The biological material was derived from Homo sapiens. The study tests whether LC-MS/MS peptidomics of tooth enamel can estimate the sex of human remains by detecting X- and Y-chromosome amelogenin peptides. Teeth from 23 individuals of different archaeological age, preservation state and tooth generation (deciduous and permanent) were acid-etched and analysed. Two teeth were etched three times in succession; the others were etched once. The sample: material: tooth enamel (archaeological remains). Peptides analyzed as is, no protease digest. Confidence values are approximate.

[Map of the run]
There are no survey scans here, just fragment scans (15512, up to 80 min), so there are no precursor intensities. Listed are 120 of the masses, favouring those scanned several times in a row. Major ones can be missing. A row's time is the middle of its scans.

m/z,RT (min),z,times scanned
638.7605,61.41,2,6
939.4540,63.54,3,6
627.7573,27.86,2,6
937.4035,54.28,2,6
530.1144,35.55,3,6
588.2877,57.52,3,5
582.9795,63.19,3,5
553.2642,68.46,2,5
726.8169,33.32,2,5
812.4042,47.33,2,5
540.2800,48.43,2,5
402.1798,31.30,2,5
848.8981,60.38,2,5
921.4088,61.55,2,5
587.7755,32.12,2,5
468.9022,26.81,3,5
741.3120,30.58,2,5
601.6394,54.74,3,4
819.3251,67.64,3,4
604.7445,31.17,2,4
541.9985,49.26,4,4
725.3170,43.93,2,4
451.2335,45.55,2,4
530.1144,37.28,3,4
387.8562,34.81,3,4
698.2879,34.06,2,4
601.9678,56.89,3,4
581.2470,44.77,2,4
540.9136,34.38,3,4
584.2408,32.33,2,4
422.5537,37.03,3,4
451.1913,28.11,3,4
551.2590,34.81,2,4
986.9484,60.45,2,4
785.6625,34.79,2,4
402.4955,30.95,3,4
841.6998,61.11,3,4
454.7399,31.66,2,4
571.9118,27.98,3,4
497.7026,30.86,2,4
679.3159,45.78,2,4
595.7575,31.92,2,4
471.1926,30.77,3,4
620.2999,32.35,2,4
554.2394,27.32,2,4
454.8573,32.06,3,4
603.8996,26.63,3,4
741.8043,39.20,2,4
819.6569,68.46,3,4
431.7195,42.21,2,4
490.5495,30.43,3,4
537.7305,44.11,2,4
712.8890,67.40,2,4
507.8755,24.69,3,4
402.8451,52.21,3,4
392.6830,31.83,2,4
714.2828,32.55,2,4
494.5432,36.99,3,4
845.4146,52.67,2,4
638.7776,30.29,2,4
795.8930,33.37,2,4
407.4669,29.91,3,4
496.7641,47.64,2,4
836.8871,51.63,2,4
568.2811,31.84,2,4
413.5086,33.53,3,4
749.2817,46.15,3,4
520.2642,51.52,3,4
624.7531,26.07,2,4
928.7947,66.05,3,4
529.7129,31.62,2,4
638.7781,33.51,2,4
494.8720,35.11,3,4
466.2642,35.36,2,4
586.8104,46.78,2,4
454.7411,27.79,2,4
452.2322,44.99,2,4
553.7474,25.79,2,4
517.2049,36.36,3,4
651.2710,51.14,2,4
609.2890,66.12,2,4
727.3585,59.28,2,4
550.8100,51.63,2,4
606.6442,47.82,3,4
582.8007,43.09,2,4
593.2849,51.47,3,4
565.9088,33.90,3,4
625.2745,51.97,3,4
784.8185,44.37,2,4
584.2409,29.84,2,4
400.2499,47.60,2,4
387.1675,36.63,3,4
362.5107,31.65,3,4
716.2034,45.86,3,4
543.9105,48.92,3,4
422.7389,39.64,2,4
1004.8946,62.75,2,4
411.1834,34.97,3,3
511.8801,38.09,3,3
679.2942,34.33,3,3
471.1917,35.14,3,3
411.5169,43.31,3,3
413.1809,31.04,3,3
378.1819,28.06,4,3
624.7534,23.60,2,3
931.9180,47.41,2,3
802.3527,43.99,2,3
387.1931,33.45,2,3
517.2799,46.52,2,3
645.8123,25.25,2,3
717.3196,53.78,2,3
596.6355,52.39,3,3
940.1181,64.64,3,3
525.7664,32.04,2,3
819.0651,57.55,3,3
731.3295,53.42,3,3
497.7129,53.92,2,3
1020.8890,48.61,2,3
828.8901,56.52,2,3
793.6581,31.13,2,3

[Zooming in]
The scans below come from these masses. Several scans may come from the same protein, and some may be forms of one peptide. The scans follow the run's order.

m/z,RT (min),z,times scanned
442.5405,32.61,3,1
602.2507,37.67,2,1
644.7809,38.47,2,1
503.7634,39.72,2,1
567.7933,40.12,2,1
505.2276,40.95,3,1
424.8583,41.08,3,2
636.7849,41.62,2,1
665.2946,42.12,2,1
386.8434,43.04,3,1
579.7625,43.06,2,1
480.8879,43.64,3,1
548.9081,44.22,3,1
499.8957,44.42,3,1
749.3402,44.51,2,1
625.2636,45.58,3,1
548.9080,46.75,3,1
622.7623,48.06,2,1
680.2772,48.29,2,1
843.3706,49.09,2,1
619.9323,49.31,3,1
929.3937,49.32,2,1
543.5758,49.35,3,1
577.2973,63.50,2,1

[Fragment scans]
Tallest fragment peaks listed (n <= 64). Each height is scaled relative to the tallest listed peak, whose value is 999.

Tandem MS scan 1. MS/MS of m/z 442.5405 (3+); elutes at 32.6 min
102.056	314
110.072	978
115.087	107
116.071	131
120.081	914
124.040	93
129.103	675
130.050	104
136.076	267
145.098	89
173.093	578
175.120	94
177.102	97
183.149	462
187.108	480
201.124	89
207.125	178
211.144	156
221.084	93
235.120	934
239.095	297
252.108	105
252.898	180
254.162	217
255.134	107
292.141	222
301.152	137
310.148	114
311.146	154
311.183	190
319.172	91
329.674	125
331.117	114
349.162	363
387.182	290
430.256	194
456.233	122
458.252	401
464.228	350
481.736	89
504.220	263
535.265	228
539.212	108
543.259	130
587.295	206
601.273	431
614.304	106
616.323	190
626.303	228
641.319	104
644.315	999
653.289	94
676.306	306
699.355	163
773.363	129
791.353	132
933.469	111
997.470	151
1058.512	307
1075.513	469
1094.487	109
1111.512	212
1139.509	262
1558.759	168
Identified fragments: {"y2 +PA": 187.108, "y3 +N": 301.152, "y5 +PH": 535.265, "b2 +RP": 254.162, "b3 +G": 311.183, "b4 +F": 458.252, "b5 +E": 587.295, "b6 +G": 644.315, "b7 +M(ox)": 791.353, "b10 +PHN": 1139.509, "b6-18": 626.303, "b10-64": 1075.513, "a4": 430.256, "a6": 616.323, "a10": 1111.512, "internal-PHN": 349.162, "E immonium": 102.056, "H immonium": 110.072, "F immonium": 120.081}
Match: RPGFEGM(ox)PHNPA
Reliability: near certain, 98%
From: Ameloblastin (AMBN, Q9NP70)

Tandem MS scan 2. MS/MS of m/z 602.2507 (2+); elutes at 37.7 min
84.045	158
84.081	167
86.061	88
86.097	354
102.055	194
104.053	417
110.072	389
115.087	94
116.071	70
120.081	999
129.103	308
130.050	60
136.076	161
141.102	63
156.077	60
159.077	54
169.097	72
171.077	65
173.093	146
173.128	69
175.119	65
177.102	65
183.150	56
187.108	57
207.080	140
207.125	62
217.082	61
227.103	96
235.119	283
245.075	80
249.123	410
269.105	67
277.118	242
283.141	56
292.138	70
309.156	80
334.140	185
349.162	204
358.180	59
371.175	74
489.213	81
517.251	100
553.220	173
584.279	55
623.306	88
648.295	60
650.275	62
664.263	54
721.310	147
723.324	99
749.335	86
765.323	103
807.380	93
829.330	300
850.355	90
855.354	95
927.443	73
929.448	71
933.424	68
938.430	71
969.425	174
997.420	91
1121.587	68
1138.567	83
Identified fragments: {"y2 +MG": 207.080, "y5 +NPA": 489.213, "y7 +PH": 723.324, "b2 +FE": 277.118, "b3 +G": 334.140, "b7": 829.330, "b9 +PA": 997.420, "b9-64": 933.424, "a2": 249.123, "a9": 969.425, "internal-NPA": 283.141, "internal-PHN": 349.162, "internal-PHNPA": 517.251, "internal-PHNPAM": 648.295, "E-18 immonium": 84.045, "E immonium": 102.055, "M immonium": 104.053, "H immonium": 110.072, "F immonium": 120.081}
Match: FEGM(ox)PHNPAMG
Reliability: very likely, 85%
From: Ameloblastin (AMBN, Q9NP70)

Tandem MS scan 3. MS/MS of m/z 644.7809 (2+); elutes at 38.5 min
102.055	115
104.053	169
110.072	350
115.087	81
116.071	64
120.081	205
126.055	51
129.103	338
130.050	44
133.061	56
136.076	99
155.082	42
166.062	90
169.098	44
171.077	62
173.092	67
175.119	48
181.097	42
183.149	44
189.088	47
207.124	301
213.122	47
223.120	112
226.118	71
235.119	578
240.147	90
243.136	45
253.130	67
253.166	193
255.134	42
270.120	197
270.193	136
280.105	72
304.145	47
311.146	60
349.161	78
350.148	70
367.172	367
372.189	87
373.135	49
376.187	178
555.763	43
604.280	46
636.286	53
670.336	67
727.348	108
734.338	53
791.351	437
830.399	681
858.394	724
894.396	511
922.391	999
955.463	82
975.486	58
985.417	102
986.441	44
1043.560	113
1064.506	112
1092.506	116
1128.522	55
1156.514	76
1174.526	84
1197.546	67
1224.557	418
Identified fragments: {"y1 +N": 133.061, "y2 +H": 270.120, "y3 +P": 367.172, "y9": 985.417, "b2 +M(ox)R": 304.145, "b6": 734.338, "b7 +G": 791.351, "b8 +M": 922.391, "b10 +PH": 1156.514, "y3-18": 349.161, "y3-17": 350.148, "b2-64": 240.147, "b6-64": 670.336, "b7-64": 727.348, "b8-64": 858.394, "b10-64": 1092.506, "a8": 894.396, "E immonium": 102.055, "M immonium": 104.053, "H immonium": 110.072, "F immonium": 120.081}
Match: M(ox)RPGFEGMPHN
Reliability: near certain, 99%
From: Ameloblastin (AMBN, Q9NP70)

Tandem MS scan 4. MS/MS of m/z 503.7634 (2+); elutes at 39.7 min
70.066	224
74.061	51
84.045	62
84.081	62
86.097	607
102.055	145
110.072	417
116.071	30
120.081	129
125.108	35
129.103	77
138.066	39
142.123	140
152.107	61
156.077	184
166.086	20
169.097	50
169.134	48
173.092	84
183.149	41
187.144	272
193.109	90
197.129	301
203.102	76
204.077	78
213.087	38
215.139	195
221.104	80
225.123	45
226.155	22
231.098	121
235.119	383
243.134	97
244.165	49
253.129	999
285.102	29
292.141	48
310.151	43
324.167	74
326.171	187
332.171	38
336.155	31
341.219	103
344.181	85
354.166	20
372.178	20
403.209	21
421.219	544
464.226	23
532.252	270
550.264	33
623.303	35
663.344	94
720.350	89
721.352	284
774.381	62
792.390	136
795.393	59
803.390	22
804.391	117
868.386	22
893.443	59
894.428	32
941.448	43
Identified fragments: {"y1 +H": 156.077, "y2 +P": 253.129, "y3 +A": 324.167, "y4 +P": 421.219, "y5 +E": 550.264, "y6 +L": 663.344, "y7 +E": 792.390, "y8 +T": 893.443, "b2 +LT": 215.139, "b3 +E": 344.181, "y1-18": 138.066, "y2-18": 235.119, "y4-18": 403.209, "y5-18": 532.252, "y7-18": 774.381, "b2-18": 197.129, "b3-18": 326.171, "a2": 187.144, "internal-PA": 169.097, "internal-TE-28": 203.102, "internal-TE-18": 213.087, "internal-EL-18": 225.123, "internal-TE": 231.098, "internal-EL": 243.134, "internal-ELE-18": 354.166, "internal-ELE": 372.178, "P immonium": 70.066, "T immonium": 74.061, "E-18 immonium": 84.045, "L/I immonium": 86.097, "E immonium": 102.055, "H immonium": 110.072}
Match: LTELEPAPH
Reliability: near certain, 99%
From: Ameloblastin (AMBN, Q9NP70)

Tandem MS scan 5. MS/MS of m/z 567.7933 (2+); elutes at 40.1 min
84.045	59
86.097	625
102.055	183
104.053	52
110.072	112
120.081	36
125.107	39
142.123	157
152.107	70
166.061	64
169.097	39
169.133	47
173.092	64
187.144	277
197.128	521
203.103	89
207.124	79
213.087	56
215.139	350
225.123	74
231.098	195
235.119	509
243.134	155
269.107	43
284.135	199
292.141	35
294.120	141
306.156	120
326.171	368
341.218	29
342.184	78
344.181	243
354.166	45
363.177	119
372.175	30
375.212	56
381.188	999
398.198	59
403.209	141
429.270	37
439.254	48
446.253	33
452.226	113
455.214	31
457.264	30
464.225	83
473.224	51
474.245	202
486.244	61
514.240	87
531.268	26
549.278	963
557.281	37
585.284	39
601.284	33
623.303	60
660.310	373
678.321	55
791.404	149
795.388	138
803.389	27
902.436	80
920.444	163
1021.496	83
Relative to scan 4, this peptide measures about 128.06 Da heavier. Shared peaks include that scan's b2 and b3. Moved by the same mass: scan 4's y1 to 284.135 (y3 here), y2 to 381.188 (y4 here), y3 to 452.226 (y5 here), y4 to 549.278 (y6 here), y5 to 678.321 (y7 here).
Identified fragments: {"y3 +HAG": 284.135, "y4 +P": 381.188, "y5 +A": 452.226, "y6 +P": 549.278, "y7 +E": 678.321, "y8 +L": 791.404, "y9 +E": 920.444, "y10 +T": 1021.496, "b2 +LT": 215.139, "b3 +E": 344.181, "b4 +L": 457.264, "y4-18": 363.177, "y7-18": 660.310, "y9-18": 902.436, "b2-18": 197.128, "b3-18": 326.171, "b4-18": 439.254, "a2": 187.144, "a4": 429.270, "internal-PA": 169.097, "internal-TE-28": 203.103, "internal-PH-28": 207.124, "internal-TE-18": 213.087, "internal-EL-18": 225.123, "internal-TE": 231.098, "internal-PH": 235.119, "internal-EL": 243.134, "internal-APH": 306.156, "internal-ELE-18": 354.166, "internal-ELE": 372.175, "internal-PAPH": 403.209, "internal-TELE": 473.224, "internal-PAPHA": 474.245, "E-18 immonium": 84.045, "L/I immonium": 86.097, "E immonium": 102.055, "H immonium": 110.072}
Match: LTELEPAPHAG
Reliability: near certain, 99%
From: Ameloblastin (AMBN, Q9NP70)

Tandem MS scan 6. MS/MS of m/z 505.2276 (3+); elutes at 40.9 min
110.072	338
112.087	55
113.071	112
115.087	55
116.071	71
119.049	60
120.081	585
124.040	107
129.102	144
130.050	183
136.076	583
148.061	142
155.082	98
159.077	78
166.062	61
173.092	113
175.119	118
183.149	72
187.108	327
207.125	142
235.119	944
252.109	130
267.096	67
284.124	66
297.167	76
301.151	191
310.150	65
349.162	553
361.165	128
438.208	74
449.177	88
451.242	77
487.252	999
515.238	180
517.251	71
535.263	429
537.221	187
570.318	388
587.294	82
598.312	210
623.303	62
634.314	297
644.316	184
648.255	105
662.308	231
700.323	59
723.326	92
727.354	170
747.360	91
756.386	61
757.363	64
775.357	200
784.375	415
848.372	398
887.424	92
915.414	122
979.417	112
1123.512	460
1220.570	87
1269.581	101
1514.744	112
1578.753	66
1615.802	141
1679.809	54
Relative to scan 1, this peptide measures about 188.06 Da heavier. Recurring here: scan 1's y2, y3 and y5. Shifted by that mass: scan 1's b7 to 979.417 (b9 here).
Identified fragments: {"y2 +PA": 187.108, "y3 +N": 301.151, "y4 +H": 438.208, "y5 +P": 535.263, "y7 +GM": 723.326, "b3 +GM(ox)R": 361.165, "b5 +PG": 515.238, "b6 +F": 662.308, "b8 +EG": 848.372, "b9 +M": 979.417, "y3-17": 284.124, "b3-64": 297.167, "b5-64": 451.242, "b6-64": 598.312, "b7-64": 727.354, "b8-64": 784.375, "b9-64": 915.414, "a6": 634.314, "internal-PHN": 349.162, "H immonium": 110.072, "R-17 immonium": 112.087, "F immonium": 120.081}
Match: GM(ox)RPGFEGMPHNPA
Reliability: near certain, 99%
From: Ameloblastin (AMBN, Q9NP70)

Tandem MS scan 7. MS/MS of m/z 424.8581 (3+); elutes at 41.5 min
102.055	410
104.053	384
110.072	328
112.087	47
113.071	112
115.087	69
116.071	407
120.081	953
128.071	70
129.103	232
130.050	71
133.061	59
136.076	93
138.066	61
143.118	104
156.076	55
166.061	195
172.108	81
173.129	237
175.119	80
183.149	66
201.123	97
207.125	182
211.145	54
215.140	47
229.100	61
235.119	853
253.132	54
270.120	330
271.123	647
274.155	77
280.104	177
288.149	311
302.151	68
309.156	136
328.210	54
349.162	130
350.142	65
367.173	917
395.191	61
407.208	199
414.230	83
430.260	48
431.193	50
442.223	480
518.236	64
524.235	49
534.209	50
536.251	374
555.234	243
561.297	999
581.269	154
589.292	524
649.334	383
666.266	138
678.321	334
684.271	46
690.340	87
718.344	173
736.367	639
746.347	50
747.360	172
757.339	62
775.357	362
Compared with scan 3, this peptide measures about 15.99 Da lighter. Shared peaks include that scan's y1, y2 and y3. Moved by the same mass: that scan's b2 to 288.149, b7 to 775.357.
Identified fragments: {"y1 +N": 133.061, "y2 +H": 270.120, "y3 +P": 367.173, "y5 +GM": 555.234, "y6 +E": 684.271, "b2 +MR": 288.149, "b4 +PG": 442.223, "b5 +F": 589.292, "b7 +EG": 775.357, "y3-18": 349.162, "y6-18": 666.266, "b2-17": 271.123, "b7-18": 757.339, "a4": 414.230, "a5": 561.297, "a7": 747.360, "internal-PH-28": 207.125, "internal-MP": 229.100, "internal-PH": 235.119, "internal-PGF": 302.151, "internal-PGFE": 431.193, "E immonium": 102.055, "M immonium": 104.053, "H immonium": 110.072, "R-17 immonium": 112.087, "F immonium": 120.081}
Match: MRPGFEGMPHN
Reliability: near certain, 99%
From: Ameloblastin (AMBN, Q9NP70)

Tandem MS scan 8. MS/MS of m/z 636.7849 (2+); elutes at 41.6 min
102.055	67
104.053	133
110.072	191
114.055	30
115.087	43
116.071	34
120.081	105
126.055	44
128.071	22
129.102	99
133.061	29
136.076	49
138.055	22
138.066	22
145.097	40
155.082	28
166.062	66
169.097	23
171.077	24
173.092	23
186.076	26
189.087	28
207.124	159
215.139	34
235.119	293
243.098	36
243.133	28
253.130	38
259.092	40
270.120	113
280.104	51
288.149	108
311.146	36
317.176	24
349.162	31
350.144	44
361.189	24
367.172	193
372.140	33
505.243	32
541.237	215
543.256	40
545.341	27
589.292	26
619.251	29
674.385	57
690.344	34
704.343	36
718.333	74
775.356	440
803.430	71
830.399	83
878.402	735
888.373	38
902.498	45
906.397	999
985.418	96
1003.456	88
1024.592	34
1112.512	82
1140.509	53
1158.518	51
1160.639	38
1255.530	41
Same neutral mass as scan 7, at another charge and at about the same time. Recurring here: scan 7's b2, b5, b7, y1, y2 and y3.
Identified fragments: {"y1 +N": 133.061, "y2 +H": 270.120, "y3 +P": 367.172, "y8": 888.373, "y9 +P": 985.418, "b2 +MR": 288.149, "b5 +PGF": 589.292, "b6 +E": 718.333, "b7 +G": 775.356, "b8 +M": 906.397, "b9 +P": 1003.456, "b10 +H": 1140.509, "y3-18": 349.162, "y3-17": 350.144, "a6": 690.344, "a8": 878.402, "a10": 1112.512, "internal-PG": 155.082, "internal-PH-28": 207.124, "internal-PH": 235.119, "internal-PGFEGM": 619.251, "E immonium": 102.055, "M immonium": 104.053, "H immonium": 110.072, "F immonium": 120.081}
Match: MRPGFEGMPHN
Reliability: near certain, 99%
From: Ameloblastin (AMBN, Q9NP70)

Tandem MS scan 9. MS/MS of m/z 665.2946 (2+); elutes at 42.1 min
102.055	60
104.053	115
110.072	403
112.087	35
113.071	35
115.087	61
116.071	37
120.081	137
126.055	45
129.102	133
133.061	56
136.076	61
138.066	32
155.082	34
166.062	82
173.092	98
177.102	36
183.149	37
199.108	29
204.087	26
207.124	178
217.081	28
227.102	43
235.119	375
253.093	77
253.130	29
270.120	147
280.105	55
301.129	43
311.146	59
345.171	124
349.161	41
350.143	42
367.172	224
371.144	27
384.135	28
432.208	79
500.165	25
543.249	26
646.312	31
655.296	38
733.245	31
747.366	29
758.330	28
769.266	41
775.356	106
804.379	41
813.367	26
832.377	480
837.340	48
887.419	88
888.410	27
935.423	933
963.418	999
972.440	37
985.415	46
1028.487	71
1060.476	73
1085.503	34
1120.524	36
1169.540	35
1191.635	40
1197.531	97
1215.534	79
Relative to scan 8, the neutral mass is about 57.02 Da heavier. Shared peaks include scan 8's y1, y2, y3 and y9. Moved by the same mass: that scan's b2 to 345.171 (b3 here), b5 to 646.312 (b6 here), b6 to 775.356 (b7 here), b7 to 832.377 (b8 here), b8 to 963.418 (b9 here).
Identified fragments: {"y1 +N": 133.061, "y2 +H": 270.120, "y3 +P": 367.172, "y9": 985.415, "b3 +GMR": 345.171, "b6 +PGF": 646.312, "b7 +E": 775.356, "b8 +G": 832.377, "b9 +M": 963.418, "b10 +P": 1060.476, "b11 +H": 1197.531, "y2-17": 253.093, "y3-18": 349.161, "y3-17": 350.143, "b7-17": 758.330, "a7": 747.366, "a8": 804.379, "a9": 935.423, "a11": 1169.540, "internal-PG": 155.082, "internal-PH-28": 207.124, "internal-PH": 235.119, "E immonium": 102.055, "M immonium": 104.053, "H immonium": 110.072, "R-17 immonium": 112.087, "F immonium": 120.081}
Match: GMRPGFEGMPHN
Reliability: near certain, 99%
From: Ameloblastin (AMBN, Q9NP70)

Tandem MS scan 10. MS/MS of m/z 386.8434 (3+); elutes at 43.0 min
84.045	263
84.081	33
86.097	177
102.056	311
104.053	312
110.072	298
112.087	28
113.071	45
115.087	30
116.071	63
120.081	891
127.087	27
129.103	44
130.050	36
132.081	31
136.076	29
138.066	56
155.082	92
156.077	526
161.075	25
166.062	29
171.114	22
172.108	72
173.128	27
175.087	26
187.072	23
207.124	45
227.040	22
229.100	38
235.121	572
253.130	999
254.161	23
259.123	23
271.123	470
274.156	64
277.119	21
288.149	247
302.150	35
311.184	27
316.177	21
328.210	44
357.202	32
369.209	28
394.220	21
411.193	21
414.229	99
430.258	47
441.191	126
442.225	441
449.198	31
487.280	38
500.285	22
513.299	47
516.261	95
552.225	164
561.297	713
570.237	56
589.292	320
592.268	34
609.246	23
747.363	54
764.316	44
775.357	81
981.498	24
Compared with scan 7, the neutral mass is about 114.04 Da lighter. Shared peaks include that scan's b2, b4, b5 and b7. Shifted by that mass: that scan's y2 to 156.077 (y1 here), y3 to 253.130 (y2 here), y5 to 441.191 (y4 here), y6 to 570.237 (y5 here).
Identified fragments: {"y1 +H": 156.077, "y2 +P": 253.130, "y4 +GM": 441.191, "y5 +E": 570.237, "b2 +MR": 288.149, "b4 +PG": 442.225, "b5 +F": 589.292, "b7 +EG": 775.357, "y1-18": 138.066, "y2-18": 235.121, "y5-18": 552.225, "b2-17": 271.123, "a4": 414.229, "a5": 561.297, "a7": 747.363, "internal-PG-28": 127.087, "internal-PG": 155.082, "internal-EG": 187.072, "internal-MP": 229.100, "internal-RP": 254.161, "internal-FE": 277.119, "internal-PGF": 302.150, "internal-RPG": 311.184, "E-18 immonium": 84.045, "E immonium": 102.056, "M immonium": 104.053, "H immonium": 110.072, "R-17 immonium": 112.087, "F immonium": 120.081}
Match: MRPGFEGMPH
Reliability: near certain, 99%
From: Ameloblastin (AMBN, Q9NP70)

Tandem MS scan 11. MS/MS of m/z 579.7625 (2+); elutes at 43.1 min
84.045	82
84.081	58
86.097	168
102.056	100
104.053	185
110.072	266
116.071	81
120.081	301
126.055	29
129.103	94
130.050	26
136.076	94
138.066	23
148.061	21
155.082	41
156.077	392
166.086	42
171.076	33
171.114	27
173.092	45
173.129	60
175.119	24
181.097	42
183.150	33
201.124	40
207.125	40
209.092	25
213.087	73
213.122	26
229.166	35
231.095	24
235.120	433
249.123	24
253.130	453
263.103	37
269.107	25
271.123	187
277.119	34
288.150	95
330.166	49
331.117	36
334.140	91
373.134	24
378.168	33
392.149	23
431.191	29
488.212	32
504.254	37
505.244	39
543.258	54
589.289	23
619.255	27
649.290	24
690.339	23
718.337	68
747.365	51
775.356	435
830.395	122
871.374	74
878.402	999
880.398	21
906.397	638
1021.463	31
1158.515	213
The same neutral mass as scan 10, at another charge and at about the same time. Recurring here: scan 10's b2, b5, b7, y1 and y2.
Identified fragments: {"y1 +H": 156.077, "y2 +P": 253.130, "y8": 871.374, "b2 +MR": 288.150, "b5 +PGF": 589.289, "b6 +E": 718.337, "b7 +G": 775.356, "b8 +M": 906.397, "y1-18": 138.066, "y2-18": 235.120, "b2-17": 271.123, "a6": 690.339, "a7": 747.365, "a8": 878.402, "parent": 1158.515, "internal-PG": 155.082, "internal-FE-28": 249.123, "internal-FE": 277.119, "internal-GFE": 334.140, "internal-PGFE": 431.191, "internal-PGFEG": 488.212, "internal-PGFEGM": 619.255, "E-18 immonium": 84.045, "E immonium": 102.056, "M immonium": 104.053, "H immonium": 110.072, "F immonium": 120.081}
Match: MRPGFEGMPH
Reliability: near certain, 99%
From: Ameloblastin (AMBN, Q9NP70)

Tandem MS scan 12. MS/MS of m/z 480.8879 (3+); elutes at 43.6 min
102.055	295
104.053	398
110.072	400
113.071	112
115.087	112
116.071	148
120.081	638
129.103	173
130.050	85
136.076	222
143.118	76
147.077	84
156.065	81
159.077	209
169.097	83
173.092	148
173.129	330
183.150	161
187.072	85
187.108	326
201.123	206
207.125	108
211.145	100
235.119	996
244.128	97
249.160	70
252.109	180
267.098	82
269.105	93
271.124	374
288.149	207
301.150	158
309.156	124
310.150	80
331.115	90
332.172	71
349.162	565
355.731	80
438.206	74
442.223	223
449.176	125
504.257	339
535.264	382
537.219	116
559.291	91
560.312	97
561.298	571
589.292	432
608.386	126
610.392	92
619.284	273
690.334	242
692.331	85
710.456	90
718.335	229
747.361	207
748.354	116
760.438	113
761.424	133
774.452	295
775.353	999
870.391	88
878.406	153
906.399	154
Against scan 8, the neutral mass is about 168.09 Da heavier. Shared peaks include that scan's b2, b5, b6, b7 and b8. Moved by the same mass: scan 8's y1 to 301.150 (y3 here), y2 to 438.206 (y4 here), y3 to 535.264 (y5 here).
Identified fragments: {"y2 +PA": 187.108, "y3 +N": 301.150, "y4 +H": 438.206, "y5 +P": 535.264, "b2 +MR": 288.149, "b4 +PG": 442.223, "b5 +F": 589.292, "b6 +E": 718.335, "b7 +G": 775.353, "b8 +M": 906.399, "y2-18": 169.097, "b2-17": 271.124, "a5": 561.298, "a7": 747.361, "a8": 878.406, "internal-PHN": 349.162, "E immonium": 102.055, "M immonium": 104.053, "H immonium": 110.072, "F immonium": 120.081}
Match: MRPGFEGMPHNPA
Reliability: near certain, 99%
From: Ameloblastin (AMBN, Q9NP70)

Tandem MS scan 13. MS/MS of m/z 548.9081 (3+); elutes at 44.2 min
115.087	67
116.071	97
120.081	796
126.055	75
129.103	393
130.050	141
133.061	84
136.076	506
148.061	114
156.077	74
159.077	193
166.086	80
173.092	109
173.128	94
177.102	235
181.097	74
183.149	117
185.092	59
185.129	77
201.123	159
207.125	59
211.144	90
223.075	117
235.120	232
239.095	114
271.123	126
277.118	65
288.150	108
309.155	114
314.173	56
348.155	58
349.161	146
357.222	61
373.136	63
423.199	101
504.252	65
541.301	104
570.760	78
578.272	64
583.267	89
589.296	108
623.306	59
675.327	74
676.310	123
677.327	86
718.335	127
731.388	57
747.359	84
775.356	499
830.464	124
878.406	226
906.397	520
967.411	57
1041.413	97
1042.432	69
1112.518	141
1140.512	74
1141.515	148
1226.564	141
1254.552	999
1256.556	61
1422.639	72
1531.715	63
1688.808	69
Against scan 12, the neutral mass is about 204.06 Da heavier. Recurring here: that scan's b2, b5, b6, b7 and b8.
Identified fragments: {"y2 +M(ox)G": 223.075, "b2 +MR": 288.150, "b5 +PGF": 589.296, "b6 +E": 718.335, "b7 +G": 775.356, "b8 +M": 906.397, "b10 +PH": 1140.512, "b10^2+": 570.760, "b11 +N": 1254.552, "b12^2+ +P": 676.310, "b13 +A": 1422.639, "y2-64": 159.077, "y6-64": 578.272, "y7-64": 675.327, "b2-17": 271.123, "a7": 747.359, "a8": 878.406, "a10": 1112.518, "a11": 1226.564, "internal-PHN": 349.161, "F immonium": 120.081}
Match: MRPGFEGMPHNPAM(ox)G
Reliability: near certain, 99%
From: Ameloblastin (AMBN, Q9NP70)

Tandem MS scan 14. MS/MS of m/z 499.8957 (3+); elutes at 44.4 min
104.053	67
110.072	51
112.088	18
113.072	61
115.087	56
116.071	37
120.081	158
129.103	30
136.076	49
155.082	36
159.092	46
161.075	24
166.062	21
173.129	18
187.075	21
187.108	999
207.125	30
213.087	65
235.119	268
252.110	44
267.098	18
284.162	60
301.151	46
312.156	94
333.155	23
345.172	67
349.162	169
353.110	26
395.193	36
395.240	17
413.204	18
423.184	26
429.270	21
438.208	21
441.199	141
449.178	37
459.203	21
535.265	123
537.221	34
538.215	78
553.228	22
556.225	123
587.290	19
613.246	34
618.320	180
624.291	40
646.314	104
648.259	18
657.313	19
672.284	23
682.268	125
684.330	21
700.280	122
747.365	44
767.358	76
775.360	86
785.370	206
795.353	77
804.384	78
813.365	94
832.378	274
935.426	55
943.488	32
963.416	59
Against scan 6, this peptide measures about 16.00 Da lighter. The peaks in common include scan 6's y2, y3, y4 and y5. Moved by the same mass: that scan's b3 to 345.172, b6 to 646.314, b8 to 832.378, b9 to 963.416.
Identified fragments: {"y2 +PA": 187.108, "y3 +N": 301.151, "y4 +H": 438.208, "y5 +P": 535.265, "b3 +GMR": 345.172, "b6 +PGF": 646.314, "b7 +E": 775.360, "b8 +G": 832.378, "b9 +M": 963.416, "a2": 161.075, "a6": 618.320, "a7": 747.365, "a8": 804.384, "a9": 935.426, "internal-PG": 155.082, "internal-PH-28": 207.125, "internal-PH": 235.119, "internal-HN": 252.110, "internal-PHN": 349.162, "internal-GMPH": 423.184, "M immonium": 104.053, "H immonium": 110.072, "R-17 immonium": 112.088, "F immonium": 120.081}
Match: GMRPGFEGMPHNPA
Reliability: near certain, 99%
From: Ameloblastin (AMBN, Q9NP70)

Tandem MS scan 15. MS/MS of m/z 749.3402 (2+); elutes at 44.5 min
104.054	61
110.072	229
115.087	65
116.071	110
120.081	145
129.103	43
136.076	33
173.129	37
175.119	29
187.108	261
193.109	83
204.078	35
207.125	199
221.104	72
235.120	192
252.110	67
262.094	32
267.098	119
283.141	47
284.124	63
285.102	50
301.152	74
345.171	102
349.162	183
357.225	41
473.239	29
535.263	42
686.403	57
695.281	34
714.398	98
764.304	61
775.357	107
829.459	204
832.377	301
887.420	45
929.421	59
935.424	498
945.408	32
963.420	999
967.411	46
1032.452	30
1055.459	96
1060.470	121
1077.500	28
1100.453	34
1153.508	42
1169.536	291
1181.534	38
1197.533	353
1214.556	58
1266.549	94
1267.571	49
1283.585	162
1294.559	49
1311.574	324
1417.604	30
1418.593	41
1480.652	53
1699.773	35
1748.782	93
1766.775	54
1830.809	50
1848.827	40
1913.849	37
Same neutral mass as scan 14, at another charge and at about the same time. Shared peaks include that scan's b3, b7, b8, b9, y2, y3 and y5.
Identified fragments: {"y2 +PA": 187.108, "y3 +N": 301.152, "y5 +PH": 535.263, "y11": 1153.508, "b3 +GMR": 345.171, "b7": 775.357, "b8 +G": 832.377, "b9 +M": 963.420, "b10 +P": 1060.470, "b11 +H": 1197.533, "b12 +N": 1311.574, "y3-18": 283.141, "y3-17": 284.124, "b9-18": 945.408, "b12-17": 1294.559, "a9": 935.424, "a11": 1169.536, "a12": 1283.585, "internal-PH-28": 207.125, "internal-PH": 235.120, "internal-HN": 252.110, "internal-PHN": 349.162, "M immonium": 104.054, "H immonium": 110.072, "F immonium": 120.081}
Match: GMRPGFEGMPHNPA
Reliability: near certain, 99%
From: Ameloblastin (AMBN, Q9NP70)

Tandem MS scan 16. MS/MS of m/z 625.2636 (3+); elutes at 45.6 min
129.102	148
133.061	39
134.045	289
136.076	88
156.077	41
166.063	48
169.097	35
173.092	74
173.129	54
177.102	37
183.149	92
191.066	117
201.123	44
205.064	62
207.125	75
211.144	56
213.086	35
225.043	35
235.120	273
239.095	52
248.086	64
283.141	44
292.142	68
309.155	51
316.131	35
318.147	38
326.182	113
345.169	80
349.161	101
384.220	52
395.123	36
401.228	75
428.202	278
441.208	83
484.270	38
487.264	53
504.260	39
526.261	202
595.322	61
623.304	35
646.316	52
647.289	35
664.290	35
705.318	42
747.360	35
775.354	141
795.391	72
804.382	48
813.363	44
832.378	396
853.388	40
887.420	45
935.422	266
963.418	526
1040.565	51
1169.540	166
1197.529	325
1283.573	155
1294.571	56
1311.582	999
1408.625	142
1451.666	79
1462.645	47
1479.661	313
Against scan 15, the neutral mass is about 376.10 Da heavier. Shared peaks include that scan's b3, b7, b8, b9, b11 and b12.
Identified fragments: {"y1 +D": 134.045, "y2 +G": 191.066, "y3 +G": 248.086, "y4 +M(ox)": 395.123, "b3 +GMR": 345.169, "b6 +PGF": 646.316, "b7 +E": 775.354, "b8 +G": 832.378, "b9 +M": 963.418, "b11 +PH": 1197.529, "b12 +N": 1311.582, "b13 +P": 1408.625, "b14 +A": 1479.661, "b12-18^2+": 647.289, "b14-17": 1462.645, "a7": 747.360, "a8": 804.382, "a9": 935.422, "a11": 1169.540, "a12": 1283.573, "a14": 1451.666, "internal-PA": 169.097, "internal-M(ox)G": 205.064, "internal-PH-28": 207.125, "internal-PH": 235.120, "internal-NPA": 283.141, "internal-PAM(ox)": 316.131, "internal-PHN": 349.161, "internal-PHNPAM(ox)": 664.290}
Match: GMRPGFEGMPHNPAM(ox)GGD
Reliability: near certain, 99%
From: Ameloblastin (AMBN, Q9NP70)

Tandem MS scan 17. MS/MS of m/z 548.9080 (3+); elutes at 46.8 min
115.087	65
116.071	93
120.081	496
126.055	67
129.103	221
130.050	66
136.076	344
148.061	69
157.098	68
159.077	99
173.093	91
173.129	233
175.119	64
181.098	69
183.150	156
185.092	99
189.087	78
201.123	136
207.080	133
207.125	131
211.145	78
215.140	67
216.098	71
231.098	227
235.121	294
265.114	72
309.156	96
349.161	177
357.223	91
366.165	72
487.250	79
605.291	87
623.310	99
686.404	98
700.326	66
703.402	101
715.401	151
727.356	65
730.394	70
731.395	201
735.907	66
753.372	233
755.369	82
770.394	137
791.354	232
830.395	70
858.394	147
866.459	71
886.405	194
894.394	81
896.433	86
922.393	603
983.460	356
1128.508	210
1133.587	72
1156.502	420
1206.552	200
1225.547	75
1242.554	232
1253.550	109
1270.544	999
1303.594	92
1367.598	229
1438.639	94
Relative to scan 3, the neutral mass is about 356.15 Da heavier. Shared peaks include that scan's b7, b8 and b10.
Identified fragments: {"y2 +MG": 207.080, "b5": 605.291, "b7 +EG": 791.354, "b8 +M": 922.393, "b10 +PH": 1156.502, "b11 +N": 1270.544, "b12 +P": 1367.598, "b13 +A": 1438.639, "b7-64": 727.356, "b8-64": 858.394, "b11-64": 1206.552, "a8": 894.394, "a10": 1128.508, "a11": 1242.554, "internal-PHN": 349.161, "F immonium": 120.081}
Match: M(ox)RPGFEGMPHNPAMG
Reliability: very likely, 95%
From: Ameloblastin (AMBN, Q9NP70)

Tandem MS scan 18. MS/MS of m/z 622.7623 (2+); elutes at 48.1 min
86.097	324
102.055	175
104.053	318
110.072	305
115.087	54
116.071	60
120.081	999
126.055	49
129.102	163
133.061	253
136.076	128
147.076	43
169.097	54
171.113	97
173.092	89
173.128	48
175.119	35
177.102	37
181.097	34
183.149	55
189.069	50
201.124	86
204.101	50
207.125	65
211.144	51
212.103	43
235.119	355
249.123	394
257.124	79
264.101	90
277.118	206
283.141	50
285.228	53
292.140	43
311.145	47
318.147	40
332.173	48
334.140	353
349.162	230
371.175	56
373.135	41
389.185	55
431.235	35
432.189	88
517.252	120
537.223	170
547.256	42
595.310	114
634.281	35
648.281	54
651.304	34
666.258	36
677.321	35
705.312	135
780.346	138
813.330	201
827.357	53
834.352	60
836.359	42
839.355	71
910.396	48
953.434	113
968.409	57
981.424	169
Identified fragments: {"y2 +GG": 133.061, "y3 +M": 264.101, "y5 +PA": 432.189, "y8 +PHN": 780.346, "y10 +GM": 968.409, "b2 +FE": 277.118, "b3 +G": 334.140, "b7": 813.330, "b8 +P": 910.396, "b9 +A": 981.424, "a2": 249.123, "a9": 953.434, "internal-PA": 169.097, "internal-GM": 189.069, "internal-PH-28": 207.125, "internal-NP": 212.103, "internal-PH": 235.119, "internal-NPA": 283.141, "internal-PHN": 349.162, "internal-PHNPA": 517.252, "E immonium": 102.055, "M immonium": 104.053, "H immonium": 110.072, "F immonium": 120.081}
Match: FEGMPHNPAMGG
Reliability: near certain, 99%
From: Ameloblastin (AMBN, Q9NP70)

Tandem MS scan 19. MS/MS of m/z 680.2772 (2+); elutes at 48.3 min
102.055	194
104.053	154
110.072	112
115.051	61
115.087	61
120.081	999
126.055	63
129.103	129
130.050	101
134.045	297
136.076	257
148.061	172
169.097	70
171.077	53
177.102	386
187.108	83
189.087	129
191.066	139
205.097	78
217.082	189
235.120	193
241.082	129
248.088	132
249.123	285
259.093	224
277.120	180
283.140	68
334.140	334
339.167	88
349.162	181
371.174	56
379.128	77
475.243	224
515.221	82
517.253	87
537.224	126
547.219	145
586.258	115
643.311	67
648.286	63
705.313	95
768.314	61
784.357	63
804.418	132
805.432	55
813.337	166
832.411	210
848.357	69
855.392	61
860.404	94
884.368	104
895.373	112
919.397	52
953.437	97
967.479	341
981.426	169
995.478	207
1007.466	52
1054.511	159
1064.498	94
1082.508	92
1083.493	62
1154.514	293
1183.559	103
Relative to scan 18, this peptide measures about 115.03 Da heavier. Recurring here: that scan's b2, b3, b7 and b9. Moved by the same mass: that scan's y2 to 248.088 (y3 here), y3 to 379.128 (y4 here), y5 to 547.219 (y6 here), y8 to 895.373 (y9 here).
Identified fragments: {"y1 +D": 134.045, "y2 +G": 191.066, "y3 +G": 248.088, "y4 +M": 379.128, "y6 +PA": 547.219, "y9 +PHN": 895.373, "b2 +FE": 277.120, "b3 +G": 334.140, "b7": 813.337, "b9 +PA": 981.426, "a2": 249.123, "a9": 953.437, "internal-NPA": 283.140, "internal-PHN": 349.162, "internal-PHNPA": 517.253, "E immonium": 102.055, "M immonium": 104.053, "H immonium": 110.072, "F immonium": 120.081}
Match: FEGMPHNPAMGGD
Reliability: near certain, 99%
From: Ameloblastin (AMBN, Q9NP70)

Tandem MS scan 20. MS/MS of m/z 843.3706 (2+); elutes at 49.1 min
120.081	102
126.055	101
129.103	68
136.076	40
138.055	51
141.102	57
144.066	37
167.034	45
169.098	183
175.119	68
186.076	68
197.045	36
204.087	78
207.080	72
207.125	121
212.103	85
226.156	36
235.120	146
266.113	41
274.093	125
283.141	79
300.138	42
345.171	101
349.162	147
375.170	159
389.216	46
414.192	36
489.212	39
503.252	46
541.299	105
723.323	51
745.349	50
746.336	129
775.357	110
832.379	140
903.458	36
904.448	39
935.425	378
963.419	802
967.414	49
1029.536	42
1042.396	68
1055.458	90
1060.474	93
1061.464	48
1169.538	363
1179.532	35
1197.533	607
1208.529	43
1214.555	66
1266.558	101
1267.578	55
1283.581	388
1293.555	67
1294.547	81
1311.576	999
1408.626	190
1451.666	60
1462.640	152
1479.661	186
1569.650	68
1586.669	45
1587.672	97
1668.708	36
Compared with scan 15, this peptide measures about 188.06 Da heavier. The peaks in common include that scan's b3, b7, b8, b9, b10, b11 and b12. Shifted by that mass: that scan's y2 to 375.170 (y4 here), y3 to 489.212 (y5 here), y5 to 723.323 (y7 here).
Identified fragments: {"y2 +MG": 207.080, "y4 +PA": 375.170, "y5 +N": 489.212, "y7 +PH": 723.323, "b3 +GMR": 345.171, "b7": 775.357, "b8 +G": 832.379, "b9 +M": 963.419, "b10 +P": 1060.474, "b11 +H": 1197.533, "b12 +N": 1311.576, "b13 +P": 1408.626, "b14 +A": 1479.661, "b12-18": 1293.555, "b12-17": 1294.547, "b14-17": 1462.640, "a9": 935.425, "a11": 1169.538, "a12": 1283.581, "a14": 1451.666, "internal-PA-28": 141.102, "internal-PA": 169.098, "internal-PH-28": 207.125, "internal-NP": 212.103, "internal-PH": 235.120, "internal-NPA": 283.141, "internal-PAM": 300.138, "internal-PHN": 349.162, "F immonium": 120.081}
Match: GMRPGFEGMPHNPAMG
Reliability: near certain, 99%
From: Ameloblastin (AMBN, Q9NP70)

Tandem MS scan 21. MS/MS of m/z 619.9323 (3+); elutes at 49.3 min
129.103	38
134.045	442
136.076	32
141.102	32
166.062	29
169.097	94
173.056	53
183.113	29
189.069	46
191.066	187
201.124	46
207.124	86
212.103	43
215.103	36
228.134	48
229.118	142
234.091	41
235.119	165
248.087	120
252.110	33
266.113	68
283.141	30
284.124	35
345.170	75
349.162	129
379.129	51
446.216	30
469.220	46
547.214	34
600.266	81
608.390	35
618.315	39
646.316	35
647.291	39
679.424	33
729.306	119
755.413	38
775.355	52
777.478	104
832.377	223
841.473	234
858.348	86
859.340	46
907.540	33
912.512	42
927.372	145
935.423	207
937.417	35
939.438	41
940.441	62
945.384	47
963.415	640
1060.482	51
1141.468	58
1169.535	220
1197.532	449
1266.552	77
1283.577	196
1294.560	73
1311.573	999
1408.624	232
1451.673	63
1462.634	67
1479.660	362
Against scan 16, the neutral mass is about 15.99 Da lighter. Shared peaks include that scan's b9, b11, b12, b13, b14, y1, y2 and y3. Shifted by that mass: scan 16's y4 to 379.129.
Identified fragments: {"y1 +D": 134.045, "y2 +G": 191.066, "y3 +G": 248.087, "y4 +M": 379.129, "y6 +PA": 547.214, "b2 +GM": 189.069, "b3 +R": 345.170, "b6 +PGF": 646.316, "b7 +E": 775.355, "b8 +G": 832.377, "b9 +M": 963.415, "b11 +PH": 1197.532, "b12 +N": 1311.573, "b13 +P": 1408.624, "b14 +A": 1479.660, "y2-18": 173.056, "b12-18^2+": 647.291, "b14-17": 1462.634, "a6": 618.315, "a9": 935.423, "a11": 1169.535, "a12": 1283.577, "a14": 1451.673, "internal-PA-28": 141.102, "internal-PA": 169.097, "internal-PH-28": 207.124, "internal-NP": 212.103, "internal-PH": 235.119, "internal-HN": 252.110, "internal-NPA": 283.141, "internal-PHN": 349.162, "internal-PHNP": 446.216}
Match: GMRPGFEGMPHNPAMGGD
Reliability: near certain, 99%
From: Ameloblastin (AMBN, Q9NP70)

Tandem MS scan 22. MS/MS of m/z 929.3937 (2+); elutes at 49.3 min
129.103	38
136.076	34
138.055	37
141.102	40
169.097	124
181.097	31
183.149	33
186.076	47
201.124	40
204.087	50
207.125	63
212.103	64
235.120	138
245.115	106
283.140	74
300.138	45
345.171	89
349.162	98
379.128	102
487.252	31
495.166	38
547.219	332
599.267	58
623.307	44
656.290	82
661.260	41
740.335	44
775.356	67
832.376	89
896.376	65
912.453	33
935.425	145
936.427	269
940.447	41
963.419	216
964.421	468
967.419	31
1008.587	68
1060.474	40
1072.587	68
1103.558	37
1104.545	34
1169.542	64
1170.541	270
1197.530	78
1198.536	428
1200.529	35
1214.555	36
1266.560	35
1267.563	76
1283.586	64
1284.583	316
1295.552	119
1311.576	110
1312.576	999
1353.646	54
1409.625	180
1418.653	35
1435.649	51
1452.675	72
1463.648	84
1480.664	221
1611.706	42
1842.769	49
Same neutral mass as scan 21, in a different charge state and at about the same time. Shared peaks include that scan's b3, b7, b8, b9, b11, b12, y4 and y6.
Identified fragments: {"y4": 379.128, "y6 +PA": 547.219, "y7 +N": 661.260, "b3 +GMR": 345.171, "b7": 775.356, "b8 +G": 832.376, "b9 +M": 963.419, "b10 +P": 1060.474, "b11 +H": 1197.530, "b11^2+": 599.267, "b12 +N": 1311.576, "b12^2+": 656.290, "b14^2+ +PA": 740.335, "a9": 935.425, "a11": 1169.542, "a12": 1283.586}
Match: GMRPGFEGMPHNPAMGGD
Reliability: very likely, 90%
From: Ameloblastin (AMBN, Q9NP70)

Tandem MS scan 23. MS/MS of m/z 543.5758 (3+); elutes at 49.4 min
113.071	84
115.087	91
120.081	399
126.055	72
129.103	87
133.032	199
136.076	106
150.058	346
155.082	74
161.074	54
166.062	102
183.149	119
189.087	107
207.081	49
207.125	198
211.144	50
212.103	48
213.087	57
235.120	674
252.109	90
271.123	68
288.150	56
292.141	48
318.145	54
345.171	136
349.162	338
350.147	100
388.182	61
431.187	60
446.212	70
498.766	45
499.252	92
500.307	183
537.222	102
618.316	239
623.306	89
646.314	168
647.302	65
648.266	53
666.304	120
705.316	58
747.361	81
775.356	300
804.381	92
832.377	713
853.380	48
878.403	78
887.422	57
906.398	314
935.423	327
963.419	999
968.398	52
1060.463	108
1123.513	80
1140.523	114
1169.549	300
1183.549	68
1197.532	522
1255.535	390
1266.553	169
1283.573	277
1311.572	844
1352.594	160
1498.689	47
Relative to scan 20, the neutral mass is about 57.02 Da lighter. The peaks in common include scan 20's b3, b7, b8, b9, b10, b11 and b12. Moved by the same mass: that scan's y2 to 150.058 (y1 here), y4 to 318.145 (y3 here), y7 to 666.304 (y6 here).
Identified fragments: {"y1 +M": 150.058, "y3 +PA": 318.145, "y6 +PHN": 666.304, "b3 +GMR": 345.171, "b6 +PGF": 646.314, "b7 +E": 775.356, "b7^2+": 388.182, "b8 +G": 832.377, "b9 +M": 963.419, "b10 +P": 1060.463, "b11 +H": 1197.532, "b12 +N": 1311.572, "a2": 161.074, "a6": 618.316, "a7": 747.361, "a8": 804.381, "a9": 935.423, "a12": 1283.573, "internal-PG": 155.082, "internal-PH-28": 207.125, "internal-NP": 212.103, "internal-PH": 235.120, "internal-HN": 252.109, "internal-MR": 288.150, "internal-PHN": 349.162, "internal-PHNP": 446.212, "F immonium": 120.081}
Match: GMRPGFEGMPHNPAM
Reliability: near certain, 99%
From: Ameloblastin (AMBN, Q9NP70)

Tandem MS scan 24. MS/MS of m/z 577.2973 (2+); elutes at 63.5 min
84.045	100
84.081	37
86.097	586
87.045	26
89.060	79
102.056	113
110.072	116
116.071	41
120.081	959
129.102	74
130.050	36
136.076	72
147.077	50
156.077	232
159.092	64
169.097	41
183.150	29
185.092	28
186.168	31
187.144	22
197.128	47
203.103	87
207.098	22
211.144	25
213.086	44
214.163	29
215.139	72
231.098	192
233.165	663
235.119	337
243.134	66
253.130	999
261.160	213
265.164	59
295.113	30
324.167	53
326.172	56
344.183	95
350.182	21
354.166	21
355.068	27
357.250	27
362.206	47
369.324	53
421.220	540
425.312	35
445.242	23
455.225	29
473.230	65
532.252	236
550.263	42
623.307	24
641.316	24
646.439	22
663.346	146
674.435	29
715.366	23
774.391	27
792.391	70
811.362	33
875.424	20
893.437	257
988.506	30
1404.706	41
Compared with scan 4, this peptide measures about 147.07 Da heavier. The peaks in common include scan 4's y1, y2, y3, y4, y5, y6, y7 and y8. Moved by the same mass: scan 4's b2 to 362.206 (b3 here).
Identified fragments: {"y1 +H": 156.077, "y2 +P": 253.130, "y3 +A": 324.167, "y4 +P": 421.220, "y5 +E": 550.263, "y6 +L": 663.346, "y7 +E": 792.391, "y8 +T": 893.437, "b2 +FL": 261.160, "b3 +T": 362.206, "y2-18": 235.119, "y5-18": 532.252, "y8-18": 875.424, "y9-18": 988.506, "b6-18": 715.366, "a2": 233.165, "internal-PA": 169.097, "internal-LT-28": 187.144, "internal-LT-18": 197.128, "internal-TE-28": 203.103, "internal-TE-18": 213.086, "internal-LT": 215.139, "internal-TE": 231.098, "internal-EL": 243.134, "internal-LTE-18": 326.172, "internal-LTE": 344.183, "E-18 immonium": 84.045, "L/I immonium": 86.097, "E immonium": 102.056, "H immonium": 110.072, "F immonium": 120.081}
Match: FLTELEPAPH
Reliability: near certain, 99%
From: Ameloblastin (AMBN, Q9NP70)

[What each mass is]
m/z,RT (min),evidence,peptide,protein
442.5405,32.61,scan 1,RPGFEGM(ox)PHNPA,AMBN
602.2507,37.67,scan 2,FEGM(ox)PHNPAMG,AMBN
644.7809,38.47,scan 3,M(ox)RPGFEGMPHN,AMBN
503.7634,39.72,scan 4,LTELEPAPH,AMBN
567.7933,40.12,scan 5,LTELEPAPHAG,AMBN
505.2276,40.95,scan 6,GM(ox)RPGFEGMPHNPA,AMBN
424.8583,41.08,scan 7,MRPGFEGMPHN,AMBN
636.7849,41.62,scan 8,MRPGFEGMPHN,AMBN
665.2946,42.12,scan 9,GMRPGFEGMPHN,AMBN
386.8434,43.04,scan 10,MRPGFEGMPH,AMBN
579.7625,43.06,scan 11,MRPGFEGMPH,AMBN
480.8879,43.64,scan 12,MRPGFEGMPHNPA,AMBN
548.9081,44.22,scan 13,MRPGFEGMPHNPAM(ox)G,AMBN
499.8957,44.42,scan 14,GMRPGFEGMPHNPA,AMBN
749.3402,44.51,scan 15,GMRPGFEGMPHNPA,AMBN
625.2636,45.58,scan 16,GMRPGFEGMPHNPAM(ox)GGD,AMBN
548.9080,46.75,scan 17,M(ox)RPGFEGMPHNPAMG,AMBN
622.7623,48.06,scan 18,FEGMPHNPAMGG,AMBN
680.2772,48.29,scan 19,FEGMPHNPAMGGD,AMBN
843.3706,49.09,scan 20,GMRPGFEGMPHNPAMG,AMBN
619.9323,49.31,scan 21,GMRPGFEGMPHNPAMGGD,AMBN
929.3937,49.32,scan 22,GMRPGFEGMPHNPAMGGD,AMBN
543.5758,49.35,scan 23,GMRPGFEGMPHNPAM,AMBN
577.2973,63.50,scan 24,FLTELEPAPH,AMBN

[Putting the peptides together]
- Scans 1, 2, 3, 4, 5, 6, 7, 8, 9, 10, 11, 12, 13, 14, 15, 16, 17, 18, 19, 20, 21, 22, 23 and 24: 16 peptides of Ameloblastin (AMBN, Q9NP70). These scans cover residues 284-301 and 341-352 of its 447 residues.